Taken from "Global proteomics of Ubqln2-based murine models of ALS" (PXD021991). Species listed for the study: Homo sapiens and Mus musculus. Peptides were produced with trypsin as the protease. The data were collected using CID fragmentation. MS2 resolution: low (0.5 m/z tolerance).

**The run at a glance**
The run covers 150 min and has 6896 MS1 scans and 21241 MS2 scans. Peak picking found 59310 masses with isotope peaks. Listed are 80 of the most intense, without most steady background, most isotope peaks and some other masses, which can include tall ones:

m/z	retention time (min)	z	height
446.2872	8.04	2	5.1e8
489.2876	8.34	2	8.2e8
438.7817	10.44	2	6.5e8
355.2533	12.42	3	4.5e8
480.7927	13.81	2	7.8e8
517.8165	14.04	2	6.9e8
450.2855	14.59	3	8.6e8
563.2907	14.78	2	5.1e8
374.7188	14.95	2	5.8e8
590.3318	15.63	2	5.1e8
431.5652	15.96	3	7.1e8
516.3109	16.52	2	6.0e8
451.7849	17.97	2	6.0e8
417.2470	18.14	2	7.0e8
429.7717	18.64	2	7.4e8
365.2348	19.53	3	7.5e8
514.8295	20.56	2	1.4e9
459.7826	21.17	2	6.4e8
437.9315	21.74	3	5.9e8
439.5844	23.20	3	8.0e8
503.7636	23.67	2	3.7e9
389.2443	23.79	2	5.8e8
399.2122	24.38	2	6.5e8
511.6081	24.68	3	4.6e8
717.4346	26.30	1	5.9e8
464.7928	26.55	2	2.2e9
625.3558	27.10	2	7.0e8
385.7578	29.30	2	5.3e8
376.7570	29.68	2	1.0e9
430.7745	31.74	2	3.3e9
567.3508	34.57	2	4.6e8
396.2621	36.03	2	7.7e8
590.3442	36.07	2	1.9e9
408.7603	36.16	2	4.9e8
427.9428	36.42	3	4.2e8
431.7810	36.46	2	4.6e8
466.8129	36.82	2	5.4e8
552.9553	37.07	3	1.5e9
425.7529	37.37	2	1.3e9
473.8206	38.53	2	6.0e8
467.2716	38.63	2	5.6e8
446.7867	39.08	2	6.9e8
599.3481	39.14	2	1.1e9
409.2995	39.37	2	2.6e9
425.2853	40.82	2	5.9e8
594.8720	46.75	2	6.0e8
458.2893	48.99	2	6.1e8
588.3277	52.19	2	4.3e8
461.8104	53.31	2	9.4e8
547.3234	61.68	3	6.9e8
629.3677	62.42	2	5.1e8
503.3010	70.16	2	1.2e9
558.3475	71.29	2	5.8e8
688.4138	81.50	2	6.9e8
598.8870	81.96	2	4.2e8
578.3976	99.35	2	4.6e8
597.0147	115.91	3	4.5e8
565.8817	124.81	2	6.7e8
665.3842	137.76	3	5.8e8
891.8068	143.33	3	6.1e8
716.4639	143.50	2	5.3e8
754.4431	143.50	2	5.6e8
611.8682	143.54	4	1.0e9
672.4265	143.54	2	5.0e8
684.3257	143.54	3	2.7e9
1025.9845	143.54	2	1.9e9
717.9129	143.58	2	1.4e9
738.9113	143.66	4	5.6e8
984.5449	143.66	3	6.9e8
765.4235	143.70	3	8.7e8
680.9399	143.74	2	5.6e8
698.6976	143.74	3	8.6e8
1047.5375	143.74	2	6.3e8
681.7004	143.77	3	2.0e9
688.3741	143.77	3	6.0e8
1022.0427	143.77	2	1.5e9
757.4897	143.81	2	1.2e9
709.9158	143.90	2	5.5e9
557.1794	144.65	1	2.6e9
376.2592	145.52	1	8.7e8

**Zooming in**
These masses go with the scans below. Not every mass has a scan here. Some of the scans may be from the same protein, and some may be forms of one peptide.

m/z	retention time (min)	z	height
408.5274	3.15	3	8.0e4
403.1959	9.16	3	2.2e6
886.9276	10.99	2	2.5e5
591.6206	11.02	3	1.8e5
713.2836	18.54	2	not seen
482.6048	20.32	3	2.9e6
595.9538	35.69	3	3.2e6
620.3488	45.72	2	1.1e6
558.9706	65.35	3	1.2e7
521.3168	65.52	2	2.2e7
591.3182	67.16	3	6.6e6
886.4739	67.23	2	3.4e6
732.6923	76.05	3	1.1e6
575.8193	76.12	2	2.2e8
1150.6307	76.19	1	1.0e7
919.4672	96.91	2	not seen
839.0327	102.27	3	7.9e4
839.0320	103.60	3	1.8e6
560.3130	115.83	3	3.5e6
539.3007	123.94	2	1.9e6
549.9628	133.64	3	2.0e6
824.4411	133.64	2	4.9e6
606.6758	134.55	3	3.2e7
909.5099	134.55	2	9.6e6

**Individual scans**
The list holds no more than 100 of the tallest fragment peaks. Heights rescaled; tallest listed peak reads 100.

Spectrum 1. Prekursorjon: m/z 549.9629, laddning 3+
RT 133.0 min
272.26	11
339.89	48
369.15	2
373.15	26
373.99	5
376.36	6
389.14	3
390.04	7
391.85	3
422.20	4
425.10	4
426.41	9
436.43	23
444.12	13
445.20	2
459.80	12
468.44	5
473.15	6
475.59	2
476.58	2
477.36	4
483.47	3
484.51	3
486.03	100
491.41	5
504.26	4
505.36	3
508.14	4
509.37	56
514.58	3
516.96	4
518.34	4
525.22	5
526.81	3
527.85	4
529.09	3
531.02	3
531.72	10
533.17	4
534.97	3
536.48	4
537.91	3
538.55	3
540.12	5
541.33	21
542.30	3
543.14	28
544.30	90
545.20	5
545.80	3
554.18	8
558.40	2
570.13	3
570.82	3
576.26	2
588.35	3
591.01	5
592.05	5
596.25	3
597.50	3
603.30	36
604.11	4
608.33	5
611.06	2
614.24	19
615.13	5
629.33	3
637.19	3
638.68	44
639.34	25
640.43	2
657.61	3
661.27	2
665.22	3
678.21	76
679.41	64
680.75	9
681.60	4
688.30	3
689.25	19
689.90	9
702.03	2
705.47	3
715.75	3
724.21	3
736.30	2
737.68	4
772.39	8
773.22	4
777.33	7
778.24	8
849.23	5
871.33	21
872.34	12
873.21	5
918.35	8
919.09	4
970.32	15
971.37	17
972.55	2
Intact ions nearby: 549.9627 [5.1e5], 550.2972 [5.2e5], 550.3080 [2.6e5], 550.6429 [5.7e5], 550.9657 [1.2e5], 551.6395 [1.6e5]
Proposed peptide: (+229.16)-IQADDVVPC(+57.02)FVR - probable
Source protein: Nitric oxide synthase 1 (Nos1, Q9Z0J4)
Ions assigned: y5++ = 339.89 | b6++ = 436.43 | b7++ = 486.03 | y9++ = 554.18 | b9++ = 614.24 | b4-H2O = 639.34 | b4-H2O 13C = 640.43 | y5 = 678.21 | b5 = 772.39 | b5 13C = 773.22 | y6 = 777.33 | b6 = 871.33 | b6 13C = 872.34 | b7 = 970.32

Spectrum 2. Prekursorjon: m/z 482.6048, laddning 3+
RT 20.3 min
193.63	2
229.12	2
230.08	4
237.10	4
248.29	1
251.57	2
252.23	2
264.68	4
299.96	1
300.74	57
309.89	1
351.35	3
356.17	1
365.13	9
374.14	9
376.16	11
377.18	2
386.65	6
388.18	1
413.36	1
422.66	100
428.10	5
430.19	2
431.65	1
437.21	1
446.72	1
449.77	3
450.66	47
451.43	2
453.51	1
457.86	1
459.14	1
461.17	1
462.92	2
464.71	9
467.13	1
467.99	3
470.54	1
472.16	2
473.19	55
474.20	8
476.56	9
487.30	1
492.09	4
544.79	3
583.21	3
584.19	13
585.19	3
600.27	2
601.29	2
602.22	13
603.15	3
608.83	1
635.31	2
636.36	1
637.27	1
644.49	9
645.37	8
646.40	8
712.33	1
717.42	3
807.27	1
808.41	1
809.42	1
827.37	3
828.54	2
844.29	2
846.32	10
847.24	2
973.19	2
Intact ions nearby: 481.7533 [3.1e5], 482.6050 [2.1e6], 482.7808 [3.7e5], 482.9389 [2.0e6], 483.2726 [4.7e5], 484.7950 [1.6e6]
Proposed peptide: (+229.16)-RVDEDEPK(+229.16) - confident
Source protein: Myelin transcription factor 1-like protein (Myt1l, P97500)
Ions assigned: b1++ = 193.63 | y2++ = 237.10 | b3++ = 300.74 | b4++ = 365.13 | y1 = 376.16 | y1 13C = 377.18 | b5++ = 422.66 | y2 = 473.19 | y2 13C = 474.20 | parent-H2O+++ = 476.56 | b3-NH3 = 583.21 | y3-H2O = 584.19 | y3-H2O 13C = 585.19 | y3 = 602.22 | y3 13C = 603.15 | y4 = 717.42 | b5-NH3 = 827.37 | b5 = 844.29 | y5 = 846.32 | y5 13C = 847.24

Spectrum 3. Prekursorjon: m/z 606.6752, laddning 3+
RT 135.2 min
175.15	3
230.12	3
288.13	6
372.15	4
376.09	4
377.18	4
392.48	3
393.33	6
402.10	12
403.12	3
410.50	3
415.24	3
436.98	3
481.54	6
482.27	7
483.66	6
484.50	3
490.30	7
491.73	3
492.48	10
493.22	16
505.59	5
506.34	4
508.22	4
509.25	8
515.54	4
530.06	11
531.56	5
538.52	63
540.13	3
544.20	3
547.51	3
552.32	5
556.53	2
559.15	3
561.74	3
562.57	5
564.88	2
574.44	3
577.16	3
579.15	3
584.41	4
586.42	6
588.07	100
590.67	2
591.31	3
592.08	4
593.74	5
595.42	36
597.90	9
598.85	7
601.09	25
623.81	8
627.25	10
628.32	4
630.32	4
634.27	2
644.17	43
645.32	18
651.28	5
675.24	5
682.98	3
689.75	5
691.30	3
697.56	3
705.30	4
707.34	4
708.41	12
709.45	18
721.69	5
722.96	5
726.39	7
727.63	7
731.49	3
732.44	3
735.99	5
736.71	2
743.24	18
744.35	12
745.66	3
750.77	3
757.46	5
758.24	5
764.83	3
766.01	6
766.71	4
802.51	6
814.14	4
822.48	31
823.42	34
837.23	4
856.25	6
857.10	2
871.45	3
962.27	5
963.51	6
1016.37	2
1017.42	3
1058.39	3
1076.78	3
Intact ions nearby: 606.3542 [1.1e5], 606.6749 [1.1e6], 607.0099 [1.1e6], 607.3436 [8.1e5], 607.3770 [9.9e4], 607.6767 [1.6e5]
Proposed peptide: (+229.16)-VTSLTAC(+57.02)LVNQNLR - confident
Source protein: Thy-1 membrane glycoprotein (Thy1, P01831)
Ions assigned: y2 = 288.13 | y3 = 402.10 | y3 13C = 403.12 | y4 = 530.06 | b8++ = 538.52 | b9++ = 588.07 | y5-NH3 = 627.25 | y5-NH3 13C = 628.32 | b4 = 630.32 | y5 = 644.17 | y5 13C = 645.32 | y6 = 743.24 | b13++ = 822.48 | y8 = 1016.37

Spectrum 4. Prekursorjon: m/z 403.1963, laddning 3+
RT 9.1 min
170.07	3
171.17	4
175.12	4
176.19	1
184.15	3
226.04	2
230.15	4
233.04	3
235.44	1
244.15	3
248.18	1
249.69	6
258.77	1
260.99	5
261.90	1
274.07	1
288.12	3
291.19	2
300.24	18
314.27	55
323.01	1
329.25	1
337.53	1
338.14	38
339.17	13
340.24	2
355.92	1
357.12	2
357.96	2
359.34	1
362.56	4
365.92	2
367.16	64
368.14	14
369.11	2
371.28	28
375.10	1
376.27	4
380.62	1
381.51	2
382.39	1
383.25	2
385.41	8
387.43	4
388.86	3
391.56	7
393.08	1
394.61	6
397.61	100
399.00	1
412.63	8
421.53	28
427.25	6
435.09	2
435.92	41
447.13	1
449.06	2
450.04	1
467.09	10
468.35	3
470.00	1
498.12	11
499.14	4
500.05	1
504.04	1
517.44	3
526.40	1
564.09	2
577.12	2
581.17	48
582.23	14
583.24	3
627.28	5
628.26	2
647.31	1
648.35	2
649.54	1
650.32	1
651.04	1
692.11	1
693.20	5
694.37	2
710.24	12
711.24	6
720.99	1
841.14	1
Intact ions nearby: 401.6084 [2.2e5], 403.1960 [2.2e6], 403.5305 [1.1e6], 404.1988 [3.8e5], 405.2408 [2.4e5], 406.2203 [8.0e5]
Proposed peptide: (+229.16)-HMENEYR - confident
Source protein: Nitric oxide synthase 1 (Nos1, Q9Z0J4)
Ions assigned: y1 = 175.12 | b1++ = 184.15 | b3++ = 314.27 | y2 = 338.14 | b1 = 367.16 | b1 13C = 368.14 | b4++ = 371.28 | y6++ = 421.53 | b5++ = 435.92 | y3 = 467.09 | b2 = 498.12 | b2 13C = 499.14 | y4 = 581.17 | y4 13C = 582.23 | b3 = 627.28 | b3 13C = 628.26 | y5-NH3 = 693.20 | y5-NH3 13C = 694.37 | y5 = 710.24 | y5 13C = 711.24

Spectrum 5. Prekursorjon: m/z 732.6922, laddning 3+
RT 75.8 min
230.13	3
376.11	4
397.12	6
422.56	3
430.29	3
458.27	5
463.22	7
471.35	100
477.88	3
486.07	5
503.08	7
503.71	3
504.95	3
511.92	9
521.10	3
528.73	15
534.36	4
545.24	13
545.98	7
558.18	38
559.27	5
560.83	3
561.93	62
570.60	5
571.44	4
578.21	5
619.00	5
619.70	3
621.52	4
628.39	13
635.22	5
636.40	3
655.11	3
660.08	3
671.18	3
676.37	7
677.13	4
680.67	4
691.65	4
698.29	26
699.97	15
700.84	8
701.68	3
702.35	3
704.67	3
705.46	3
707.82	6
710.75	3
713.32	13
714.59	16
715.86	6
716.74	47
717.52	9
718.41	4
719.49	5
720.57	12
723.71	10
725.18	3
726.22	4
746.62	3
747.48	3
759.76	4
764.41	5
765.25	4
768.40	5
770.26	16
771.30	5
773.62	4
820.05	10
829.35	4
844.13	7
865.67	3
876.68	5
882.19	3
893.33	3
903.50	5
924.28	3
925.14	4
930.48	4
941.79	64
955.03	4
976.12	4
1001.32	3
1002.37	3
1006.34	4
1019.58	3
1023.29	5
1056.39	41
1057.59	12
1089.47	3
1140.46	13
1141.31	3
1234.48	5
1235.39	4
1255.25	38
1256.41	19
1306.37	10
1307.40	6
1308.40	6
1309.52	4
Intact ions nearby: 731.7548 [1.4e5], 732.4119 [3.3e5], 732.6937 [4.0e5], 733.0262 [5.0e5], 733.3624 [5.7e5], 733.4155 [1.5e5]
Proposed peptide: (+229.16)-ASAVPDPSSVDPPSDPSADR - confident
Source protein: APC membrane recruitment protein 2 (Amer2, Q8CCJ4)
Ions assigned: y9++ = 471.35 | y10++ = 528.73 | y5 = 545.24 | b4 = 558.18 | b4 13C = 559.27 | b10-H2O++ = 561.93 | y11++ = 578.21 | b11++ = 628.39 | y6 = 660.08 | b6 = 770.26 | y16++ = 820.05 | y8 = 844.13 | y10 = 1056.39 | y10 13C = 1057.59 | b10 = 1140.46 | b10 13C = 1141.31 | b11 = 1255.25 | b11 13C = 1256.41

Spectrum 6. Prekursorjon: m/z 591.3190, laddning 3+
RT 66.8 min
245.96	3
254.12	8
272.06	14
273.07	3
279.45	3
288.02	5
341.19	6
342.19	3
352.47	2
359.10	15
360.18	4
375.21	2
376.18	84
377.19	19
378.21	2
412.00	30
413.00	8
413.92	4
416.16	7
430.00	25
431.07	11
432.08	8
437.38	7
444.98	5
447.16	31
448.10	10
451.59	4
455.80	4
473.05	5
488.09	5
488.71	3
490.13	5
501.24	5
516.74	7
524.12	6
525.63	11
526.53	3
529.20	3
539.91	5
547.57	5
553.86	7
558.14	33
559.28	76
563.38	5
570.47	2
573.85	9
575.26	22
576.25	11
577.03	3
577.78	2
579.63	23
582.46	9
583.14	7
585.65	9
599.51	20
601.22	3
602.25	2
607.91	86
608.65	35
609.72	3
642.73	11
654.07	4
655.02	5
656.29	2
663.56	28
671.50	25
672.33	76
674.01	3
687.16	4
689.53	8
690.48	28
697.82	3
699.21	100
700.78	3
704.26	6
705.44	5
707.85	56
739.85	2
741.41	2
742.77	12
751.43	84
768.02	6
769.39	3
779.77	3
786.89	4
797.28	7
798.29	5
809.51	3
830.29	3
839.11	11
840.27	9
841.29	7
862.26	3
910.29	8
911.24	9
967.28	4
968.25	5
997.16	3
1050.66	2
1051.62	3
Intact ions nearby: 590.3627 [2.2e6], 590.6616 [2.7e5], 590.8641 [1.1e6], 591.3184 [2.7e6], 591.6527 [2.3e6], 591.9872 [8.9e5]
Proposed peptide: (+42.01)-ASASAQPAALSAEQAK(+229.16) - confident
Source protein: Protein C10 (Grcc10, O35127)
Ions assigned: b3 = 272.06 | b4 = 359.10 | b4 13C = 360.18 | y1 = 376.18 | y1 13C = 377.19 | b5-H2O = 412.00 | b5-H2O 13C = 413.00 | b5 = 430.00 | y2 = 447.16 | y2 13C = 448.10 | b12-H2O++ = 525.63 | b6 = 558.14 | y9++ = 559.28 | y3 = 575.26 | y3 13C = 576.25 | b13++ or y10-NH3++ = 599.51 | y10++ = 607.91 | b14++ or y11-NH3++ = 663.56 | y11++ = 672.33 | b15++ = 699.21 | y4 = 704.26 | y12++ = 707.85 | b9 = 797.28 | b10 = 910.29

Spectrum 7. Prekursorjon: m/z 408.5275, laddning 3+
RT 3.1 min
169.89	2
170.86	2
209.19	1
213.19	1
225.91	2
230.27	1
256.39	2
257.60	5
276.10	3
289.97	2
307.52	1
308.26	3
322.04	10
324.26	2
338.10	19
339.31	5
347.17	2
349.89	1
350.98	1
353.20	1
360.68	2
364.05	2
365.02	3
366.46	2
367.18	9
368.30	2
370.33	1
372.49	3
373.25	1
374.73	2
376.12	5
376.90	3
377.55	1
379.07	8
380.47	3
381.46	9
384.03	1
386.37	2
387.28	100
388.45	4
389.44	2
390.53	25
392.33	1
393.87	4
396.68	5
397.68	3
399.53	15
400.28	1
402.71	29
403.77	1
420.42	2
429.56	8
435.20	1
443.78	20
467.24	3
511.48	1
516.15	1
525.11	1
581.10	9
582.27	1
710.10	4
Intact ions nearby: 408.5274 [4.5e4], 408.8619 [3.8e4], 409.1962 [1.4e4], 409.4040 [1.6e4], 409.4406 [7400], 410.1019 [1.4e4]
Against scan 4, the neutral mass is about 15.99 Da heavier. Recurring here: scan 4's b1, y2, y3, y4 and y5. Shifted by that mass, divided by the ion's charge: scan 4's b3++ to 322.04, b4++ to 379.07, b5++ to 443.78, y6++ to 429.56.
Proposed peptide: (+229.16)-HM(+15.99)ENEYR - confident
Source protein: Nitric oxide synthase 1 (Nos1, Q9Z0J4)
Ions assigned: b2++ = 257.60 | b3++ = 322.04 | y2 = 338.10 | b1 = 367.18 | b1 13C = 368.30 | b4++ = 379.07 | parent-H2O+++ = 402.71 | y6++ = 429.56 | b5++ = 443.78 | y3 = 467.24 | y4 = 581.10 | y4 13C = 582.27 | y5 = 710.10

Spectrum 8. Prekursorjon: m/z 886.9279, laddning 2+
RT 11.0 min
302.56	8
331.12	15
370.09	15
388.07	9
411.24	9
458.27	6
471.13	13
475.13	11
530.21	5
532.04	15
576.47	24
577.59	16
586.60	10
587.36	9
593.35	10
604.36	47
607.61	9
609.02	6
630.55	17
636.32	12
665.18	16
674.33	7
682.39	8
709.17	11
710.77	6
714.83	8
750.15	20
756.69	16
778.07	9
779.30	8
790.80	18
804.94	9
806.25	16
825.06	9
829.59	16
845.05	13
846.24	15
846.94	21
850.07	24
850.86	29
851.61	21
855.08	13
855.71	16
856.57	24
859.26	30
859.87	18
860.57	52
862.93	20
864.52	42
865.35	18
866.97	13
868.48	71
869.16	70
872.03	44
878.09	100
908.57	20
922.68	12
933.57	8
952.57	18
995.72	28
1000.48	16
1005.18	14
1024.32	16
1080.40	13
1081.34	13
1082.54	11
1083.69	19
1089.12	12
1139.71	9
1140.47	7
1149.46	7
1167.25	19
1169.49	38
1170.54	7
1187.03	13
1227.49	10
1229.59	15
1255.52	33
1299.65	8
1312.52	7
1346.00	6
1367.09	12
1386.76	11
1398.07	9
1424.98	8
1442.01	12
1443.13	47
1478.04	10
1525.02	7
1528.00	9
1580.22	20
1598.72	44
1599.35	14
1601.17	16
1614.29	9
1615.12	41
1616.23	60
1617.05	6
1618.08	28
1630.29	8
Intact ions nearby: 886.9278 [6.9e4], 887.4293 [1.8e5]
Proposed peptide: (+229.16)-TGSESSSSAGSSGSLSR - confident
Source protein: cAMP-regulated phosphoprotein 21 (Arpp21, Q9DCB4)
Ions assigned: b1 = 331.12 | b2-H2O = 370.09 | b2 = 388.07 | y9++ = 411.24 | b3-NH3 = 458.27 | b3 = 475.13 | a4 or y13-H2O++ = 576.47 | b4 = 604.36 | b5-NH3 = 674.33 | parent-H2O++ = 878.09 | y10 = 908.57 | b8 = 952.57 | b10 = 1080.40 | b11-H2O = 1149.46 | y13 = 1169.49 | y13 13C = 1170.54 | b16 = 1598.72

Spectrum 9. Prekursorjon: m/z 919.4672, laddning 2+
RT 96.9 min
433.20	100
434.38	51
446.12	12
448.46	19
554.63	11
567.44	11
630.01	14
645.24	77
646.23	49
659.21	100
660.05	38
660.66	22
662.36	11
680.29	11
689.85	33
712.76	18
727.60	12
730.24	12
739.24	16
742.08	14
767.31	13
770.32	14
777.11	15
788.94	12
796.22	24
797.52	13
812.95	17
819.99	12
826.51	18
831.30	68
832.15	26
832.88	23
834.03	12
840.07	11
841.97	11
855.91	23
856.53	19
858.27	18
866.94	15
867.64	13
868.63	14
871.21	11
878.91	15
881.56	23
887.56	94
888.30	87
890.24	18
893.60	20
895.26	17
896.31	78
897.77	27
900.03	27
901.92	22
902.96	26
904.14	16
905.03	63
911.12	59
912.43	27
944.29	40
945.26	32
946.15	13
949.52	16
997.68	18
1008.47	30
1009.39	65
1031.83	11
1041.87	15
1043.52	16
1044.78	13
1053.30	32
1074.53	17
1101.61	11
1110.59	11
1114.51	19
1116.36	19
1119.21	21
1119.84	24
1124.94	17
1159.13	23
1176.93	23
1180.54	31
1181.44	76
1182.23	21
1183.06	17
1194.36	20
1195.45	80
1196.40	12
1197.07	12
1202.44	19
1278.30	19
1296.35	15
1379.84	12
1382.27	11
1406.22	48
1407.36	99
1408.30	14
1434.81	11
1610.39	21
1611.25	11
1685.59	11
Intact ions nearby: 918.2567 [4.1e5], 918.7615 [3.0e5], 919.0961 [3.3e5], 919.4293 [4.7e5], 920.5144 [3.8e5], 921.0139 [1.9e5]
Proposed peptide: no confident match

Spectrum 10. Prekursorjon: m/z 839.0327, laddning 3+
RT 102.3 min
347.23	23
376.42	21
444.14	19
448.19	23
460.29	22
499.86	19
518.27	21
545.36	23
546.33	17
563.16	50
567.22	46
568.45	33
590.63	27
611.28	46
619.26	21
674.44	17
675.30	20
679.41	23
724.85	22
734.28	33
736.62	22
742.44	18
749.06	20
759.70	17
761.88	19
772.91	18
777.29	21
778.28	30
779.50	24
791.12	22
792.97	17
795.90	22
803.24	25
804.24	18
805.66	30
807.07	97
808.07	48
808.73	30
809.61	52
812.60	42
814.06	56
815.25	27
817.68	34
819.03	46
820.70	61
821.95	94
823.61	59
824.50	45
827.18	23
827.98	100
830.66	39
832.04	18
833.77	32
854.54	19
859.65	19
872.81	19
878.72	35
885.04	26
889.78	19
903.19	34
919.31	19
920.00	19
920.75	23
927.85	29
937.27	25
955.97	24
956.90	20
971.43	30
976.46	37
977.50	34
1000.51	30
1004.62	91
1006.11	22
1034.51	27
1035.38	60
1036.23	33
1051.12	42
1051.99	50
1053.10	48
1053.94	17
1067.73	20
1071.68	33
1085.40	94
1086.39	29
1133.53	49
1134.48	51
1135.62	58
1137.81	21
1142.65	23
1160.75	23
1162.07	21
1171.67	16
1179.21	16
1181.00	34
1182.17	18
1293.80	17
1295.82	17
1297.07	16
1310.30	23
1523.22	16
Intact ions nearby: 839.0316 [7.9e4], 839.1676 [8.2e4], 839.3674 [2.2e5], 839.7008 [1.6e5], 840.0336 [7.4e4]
Proposed peptide: (+229.16)-FLESAAADVSDEDEDEDTDGR - confident
Source protein: Striatin (Strn, O55106)
Ions assigned: y3 = 347.23 | y4 = 448.19 | y5 = 563.16 | y10++ = 590.63 | b10++ = 611.28 | b3 = 619.26 | b5 = 777.29 | y7 = 807.07 | y7 13C = 808.07 | b7 = 919.31 | b17++ or b8 = 1034.51 | y9 = 1051.12 | b18++ = 1085.40 | b9 = 1133.53 | b19++ = 1142.65

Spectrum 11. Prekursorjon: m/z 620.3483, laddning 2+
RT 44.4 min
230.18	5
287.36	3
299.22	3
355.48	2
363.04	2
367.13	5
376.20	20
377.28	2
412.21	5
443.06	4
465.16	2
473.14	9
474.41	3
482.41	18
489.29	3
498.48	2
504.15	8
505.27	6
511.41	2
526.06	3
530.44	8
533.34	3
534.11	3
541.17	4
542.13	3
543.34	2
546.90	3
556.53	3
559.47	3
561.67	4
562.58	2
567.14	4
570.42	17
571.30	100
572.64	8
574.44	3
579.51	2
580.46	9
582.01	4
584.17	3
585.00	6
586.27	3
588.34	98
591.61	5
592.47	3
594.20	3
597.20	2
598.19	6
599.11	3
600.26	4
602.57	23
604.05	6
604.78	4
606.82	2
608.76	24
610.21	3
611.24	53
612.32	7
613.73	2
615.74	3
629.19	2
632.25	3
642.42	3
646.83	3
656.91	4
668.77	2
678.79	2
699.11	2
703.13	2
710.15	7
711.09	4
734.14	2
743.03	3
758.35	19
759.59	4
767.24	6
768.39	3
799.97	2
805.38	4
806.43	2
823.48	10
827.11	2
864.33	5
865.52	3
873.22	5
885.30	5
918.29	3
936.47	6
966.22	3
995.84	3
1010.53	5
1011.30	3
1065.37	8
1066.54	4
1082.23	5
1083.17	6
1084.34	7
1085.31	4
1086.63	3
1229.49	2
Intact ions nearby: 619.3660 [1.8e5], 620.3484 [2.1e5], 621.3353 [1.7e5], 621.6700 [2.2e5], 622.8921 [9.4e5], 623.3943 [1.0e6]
Proposed peptide: (+229.16)-HDVELLER - probable
Source protein: Aspartate beta-hydroxylase domain-containing protein 2 (Asphd2, Q80VP9)
Ions assigned: b1 = 367.13 | b2 = 482.41 | y4 = 530.44 | parent-H2O++ = 611.24 | y6 = 758.35 | b5-H2O = 805.38 | b5-H2O 13C = 806.43 | b5 = 823.48 | b6 = 936.47 | b7 = 1065.37 | b7 13C = 1066.54

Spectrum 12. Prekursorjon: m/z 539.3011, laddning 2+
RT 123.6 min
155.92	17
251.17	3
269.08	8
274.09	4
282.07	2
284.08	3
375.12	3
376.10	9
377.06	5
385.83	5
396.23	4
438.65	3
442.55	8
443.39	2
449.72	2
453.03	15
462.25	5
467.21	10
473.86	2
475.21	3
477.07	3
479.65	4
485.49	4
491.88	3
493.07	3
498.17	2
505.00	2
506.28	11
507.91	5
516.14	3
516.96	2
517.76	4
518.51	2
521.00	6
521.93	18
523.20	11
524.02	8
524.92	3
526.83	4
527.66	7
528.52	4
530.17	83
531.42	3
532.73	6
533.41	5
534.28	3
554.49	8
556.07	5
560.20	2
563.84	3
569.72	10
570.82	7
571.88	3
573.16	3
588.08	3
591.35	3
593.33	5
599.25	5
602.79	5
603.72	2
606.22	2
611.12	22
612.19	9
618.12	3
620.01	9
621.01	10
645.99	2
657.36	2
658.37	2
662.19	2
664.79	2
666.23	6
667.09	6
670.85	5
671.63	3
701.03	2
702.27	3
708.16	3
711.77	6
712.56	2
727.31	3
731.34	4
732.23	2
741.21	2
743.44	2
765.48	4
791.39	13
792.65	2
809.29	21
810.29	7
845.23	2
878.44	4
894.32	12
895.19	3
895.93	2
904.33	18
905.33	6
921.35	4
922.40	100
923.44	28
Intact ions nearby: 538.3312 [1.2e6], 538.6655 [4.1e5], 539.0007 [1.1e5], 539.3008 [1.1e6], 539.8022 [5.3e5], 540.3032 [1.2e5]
Proposed peptide: (+229.16)-FSFPTIH - probable
Source protein: Geranylgeranyl pyrophosphate synthase (Ggps1, Q9WTN0)
Ions assigned: y1 = 155.92 | y2 = 269.08 | y4 = 467.21 | parent-H2O++ = 530.17 | b3 = 611.12 | b3 13C = 612.19 | b5-H2O = 791.39 | b5 = 809.29 | b5 13C = 810.29 | b6-H2O = 904.33 | b6-H2O 13C = 905.33 | b6 = 922.40 | b6 13C = 923.44

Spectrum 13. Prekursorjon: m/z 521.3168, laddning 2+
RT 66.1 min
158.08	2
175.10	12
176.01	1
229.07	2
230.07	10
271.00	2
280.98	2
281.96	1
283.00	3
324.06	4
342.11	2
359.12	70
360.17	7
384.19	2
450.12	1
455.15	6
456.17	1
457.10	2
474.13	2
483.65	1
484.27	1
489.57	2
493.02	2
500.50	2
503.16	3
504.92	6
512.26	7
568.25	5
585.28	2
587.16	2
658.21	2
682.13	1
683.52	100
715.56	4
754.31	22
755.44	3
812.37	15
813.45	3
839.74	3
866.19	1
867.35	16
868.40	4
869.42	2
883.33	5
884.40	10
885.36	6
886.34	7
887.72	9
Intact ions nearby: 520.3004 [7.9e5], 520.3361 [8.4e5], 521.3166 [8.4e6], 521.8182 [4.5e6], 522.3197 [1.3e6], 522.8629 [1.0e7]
Proposed peptide: (+229.16)-PGALDAIR - probable
Source protein: Reticulon-1 (Rtn1, Q8K0T0) (or a close relative)
Ions assigned: y1 = 175.10 | y3-NH3 = 342.11 | y3 = 359.12 | y3 13C = 360.17 | b3 = 455.15 | parent-H2O++ = 512.26 | b4 = 568.25 | y5 = 587.16 | b5 = 683.52 | b6 = 754.31 | b6 13C = 755.44 | b7 = 867.35 | b7 13C = 868.40

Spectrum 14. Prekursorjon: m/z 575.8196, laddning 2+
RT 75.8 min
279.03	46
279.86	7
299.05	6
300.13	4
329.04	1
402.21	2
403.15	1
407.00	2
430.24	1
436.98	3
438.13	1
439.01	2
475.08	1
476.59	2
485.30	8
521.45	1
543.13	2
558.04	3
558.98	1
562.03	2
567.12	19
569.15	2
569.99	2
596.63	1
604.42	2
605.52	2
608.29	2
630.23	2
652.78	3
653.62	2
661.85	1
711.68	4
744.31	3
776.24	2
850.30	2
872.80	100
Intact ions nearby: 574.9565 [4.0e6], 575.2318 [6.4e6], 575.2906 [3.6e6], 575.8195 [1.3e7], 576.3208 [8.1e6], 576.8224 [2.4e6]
Proposed peptide: (+229.16)-VTLSNQPY - confident
Source protein: Thy-1 membrane glycoprotein (Thy1, P01831)
Ions assigned: y2 = 279.03 | a2 = 402.21 | b3 = 543.13 | b5 = 744.31

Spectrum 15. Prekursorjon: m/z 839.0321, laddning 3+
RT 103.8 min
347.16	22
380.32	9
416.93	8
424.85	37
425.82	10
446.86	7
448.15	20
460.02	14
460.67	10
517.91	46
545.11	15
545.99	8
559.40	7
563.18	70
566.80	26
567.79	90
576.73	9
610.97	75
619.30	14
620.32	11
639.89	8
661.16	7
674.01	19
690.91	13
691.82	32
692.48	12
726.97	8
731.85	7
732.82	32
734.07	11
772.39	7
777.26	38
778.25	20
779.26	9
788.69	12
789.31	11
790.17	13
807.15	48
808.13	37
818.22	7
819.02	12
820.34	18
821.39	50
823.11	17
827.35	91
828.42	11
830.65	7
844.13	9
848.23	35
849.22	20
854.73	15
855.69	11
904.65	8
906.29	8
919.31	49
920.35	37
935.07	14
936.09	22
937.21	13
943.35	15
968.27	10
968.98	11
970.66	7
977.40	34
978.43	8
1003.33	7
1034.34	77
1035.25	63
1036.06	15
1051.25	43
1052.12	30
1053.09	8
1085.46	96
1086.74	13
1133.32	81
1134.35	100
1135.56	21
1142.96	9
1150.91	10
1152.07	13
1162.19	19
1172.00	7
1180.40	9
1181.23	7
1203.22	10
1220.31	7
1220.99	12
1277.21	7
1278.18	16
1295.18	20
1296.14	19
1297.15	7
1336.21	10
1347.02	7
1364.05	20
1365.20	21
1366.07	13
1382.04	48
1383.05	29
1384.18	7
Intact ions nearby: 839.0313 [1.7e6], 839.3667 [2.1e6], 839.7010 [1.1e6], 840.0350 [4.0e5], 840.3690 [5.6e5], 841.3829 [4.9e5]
Same precursor as scan 10, but 2 min later. Shared peaks include that scan's b7, b10++, b18++, y3, y4, y5, y7 and y9.
Proposed peptide: (+229.16)-FLESAAADVSDEDEDEDTDGR - confident
Source protein: Striatin (Strn, O55106)
Ions assigned: y3 = 347.16 | y4 = 448.15 | y5-H2O = 545.11 | y5 = 563.18 | b10++ = 610.97 | b3 = 619.30 | y6-H2O = 674.01 | y12++ = 691.82 | b12++ = 732.82 | b5 = 777.26 | b5 13C = 778.25 | y7 = 807.15 | a6 = 820.34 | b6 = 848.23 | b6 13C = 849.22 | b14++ = 854.73 | b7 = 919.31 | b7 13C = 920.35 | y8 = 936.09 | y8 13C = 937.21 | b16++ = 977.40 | b8 or b17++ = 1034.34 | y9 = 1051.25 | y9 13C = 1052.12 | b18++ = 1085.46 | b9 or b19-H2O++ = 1133.32 | y10 = 1180.40 | y10 13C = 1181.23 | b10 = 1220.31 | y11-H2O = 1277.21 | y11 = 1295.18 | y11 13C = 1296.14

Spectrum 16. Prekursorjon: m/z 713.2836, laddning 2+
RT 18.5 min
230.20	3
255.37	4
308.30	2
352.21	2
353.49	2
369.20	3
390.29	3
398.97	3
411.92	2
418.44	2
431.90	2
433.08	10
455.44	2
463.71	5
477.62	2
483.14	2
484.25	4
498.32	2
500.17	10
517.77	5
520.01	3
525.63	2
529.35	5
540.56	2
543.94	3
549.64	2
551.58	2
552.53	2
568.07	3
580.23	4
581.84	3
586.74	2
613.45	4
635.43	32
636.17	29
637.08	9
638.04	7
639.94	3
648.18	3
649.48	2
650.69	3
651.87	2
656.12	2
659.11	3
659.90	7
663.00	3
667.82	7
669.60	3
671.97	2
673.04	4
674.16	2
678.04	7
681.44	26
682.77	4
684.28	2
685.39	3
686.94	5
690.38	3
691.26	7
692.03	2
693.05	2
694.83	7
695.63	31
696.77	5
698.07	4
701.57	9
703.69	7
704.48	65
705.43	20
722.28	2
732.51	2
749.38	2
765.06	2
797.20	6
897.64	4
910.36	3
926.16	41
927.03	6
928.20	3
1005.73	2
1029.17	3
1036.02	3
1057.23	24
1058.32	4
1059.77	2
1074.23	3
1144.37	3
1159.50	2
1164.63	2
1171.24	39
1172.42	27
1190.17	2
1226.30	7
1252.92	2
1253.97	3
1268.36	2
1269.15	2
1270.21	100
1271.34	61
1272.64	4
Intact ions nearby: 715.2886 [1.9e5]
Proposed peptide: (+229.16)-C(+57.02)SC(+57.02)C(+57.02)EMNVH - confident
Source protein: Protein kinase C gamma type (Prkcg, P63318)
Ions assigned: y4 = 500.17 | b3 = 637.08 | parent-H2O++ = 704.48 | b4 = 797.20 | b5 = 926.16 | b5 13C = 927.03 | b6 = 1057.23 | b6 13C = 1058.32 | b7 = 1171.24 | b7 13C = 1172.42 | b8 = 1270.21 | b8 13C = 1271.34

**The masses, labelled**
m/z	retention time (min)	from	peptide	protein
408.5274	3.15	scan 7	(+229.16)-HM(+15.99)ENEYR	Nos1
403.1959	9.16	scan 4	(+229.16)-HMENEYR	Nos1
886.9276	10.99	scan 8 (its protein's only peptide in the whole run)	(+229.16)-TGSESSSSAGSSGSLSR	Arpp21 (rests on one peptide)
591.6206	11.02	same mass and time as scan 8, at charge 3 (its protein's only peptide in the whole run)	(+229.16)-TGSESSSSAGSSGSLSR	Arpp21 (rests on one peptide)
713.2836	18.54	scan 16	(+229.16)-C(+57.02)SC(+57.02)C(+57.02)EMNVH	Prkcg
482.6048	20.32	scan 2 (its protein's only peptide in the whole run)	(+229.16)-RVDEDEPK(+229.16)	Myt1l (rests on one peptide)
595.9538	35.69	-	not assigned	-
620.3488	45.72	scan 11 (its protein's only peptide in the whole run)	(+229.16)-HDVELLER	Asphd2 (rests on one peptide)
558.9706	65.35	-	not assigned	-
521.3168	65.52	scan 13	(+229.16)-PGALDAIR	Rtn1 (or a close relative)
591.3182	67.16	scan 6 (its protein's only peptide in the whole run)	(+42.01)-ASASAQPAALSAEQAK(+229.16)	Grcc10 (rests on one peptide)
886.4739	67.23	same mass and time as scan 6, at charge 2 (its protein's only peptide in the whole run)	(+42.01)-ASASAQPAALSAEQAK(+229.16)	Grcc10 (rests on one peptide)
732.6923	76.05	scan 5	(+229.16)-ASAVPDPSSVDPPSDPSADR	Amer2
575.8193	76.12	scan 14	(+229.16)-VTLSNQPY	Thy1
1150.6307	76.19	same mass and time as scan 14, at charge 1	(+229.16)-VTLSNQPY	Thy1
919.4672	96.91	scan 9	not assigned	-
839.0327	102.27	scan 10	(+229.16)-FLESAAADVSDEDEDEDTDGR	Strn
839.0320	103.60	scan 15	(+229.16)-FLESAAADVSDEDEDEDTDGR	Strn
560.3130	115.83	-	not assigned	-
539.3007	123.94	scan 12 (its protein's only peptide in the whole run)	(+229.16)-FSFPTIH	Ggps1 (rests on one peptide)
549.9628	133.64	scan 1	(+229.16)-IQADDVVPC(+57.02)FVR	Nos1
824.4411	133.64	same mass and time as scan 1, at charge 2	(+229.16)-IQADDVVPC(+57.02)FVR	Nos1
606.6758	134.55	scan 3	(+229.16)-VTSLTAC(+57.02)LVNQNLR	Thy1
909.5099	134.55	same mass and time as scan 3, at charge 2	(+229.16)-VTSLTAC(+57.02)LVNQNLR	Thy1

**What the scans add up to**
- Scans 1, 4 and 7: 2 peptides of Nitric oxide synthase 1 (Nos1, Q9Z0J4). These scans cover residues 661-667 and 1218-1229 of its 1429 residues.
- Scans 3 and 14: 2 peptides of Thy-1 membrane glycoprotein (Thy1, P01831). These scans cover residues 22-35 and 79-86 of its 162 residues.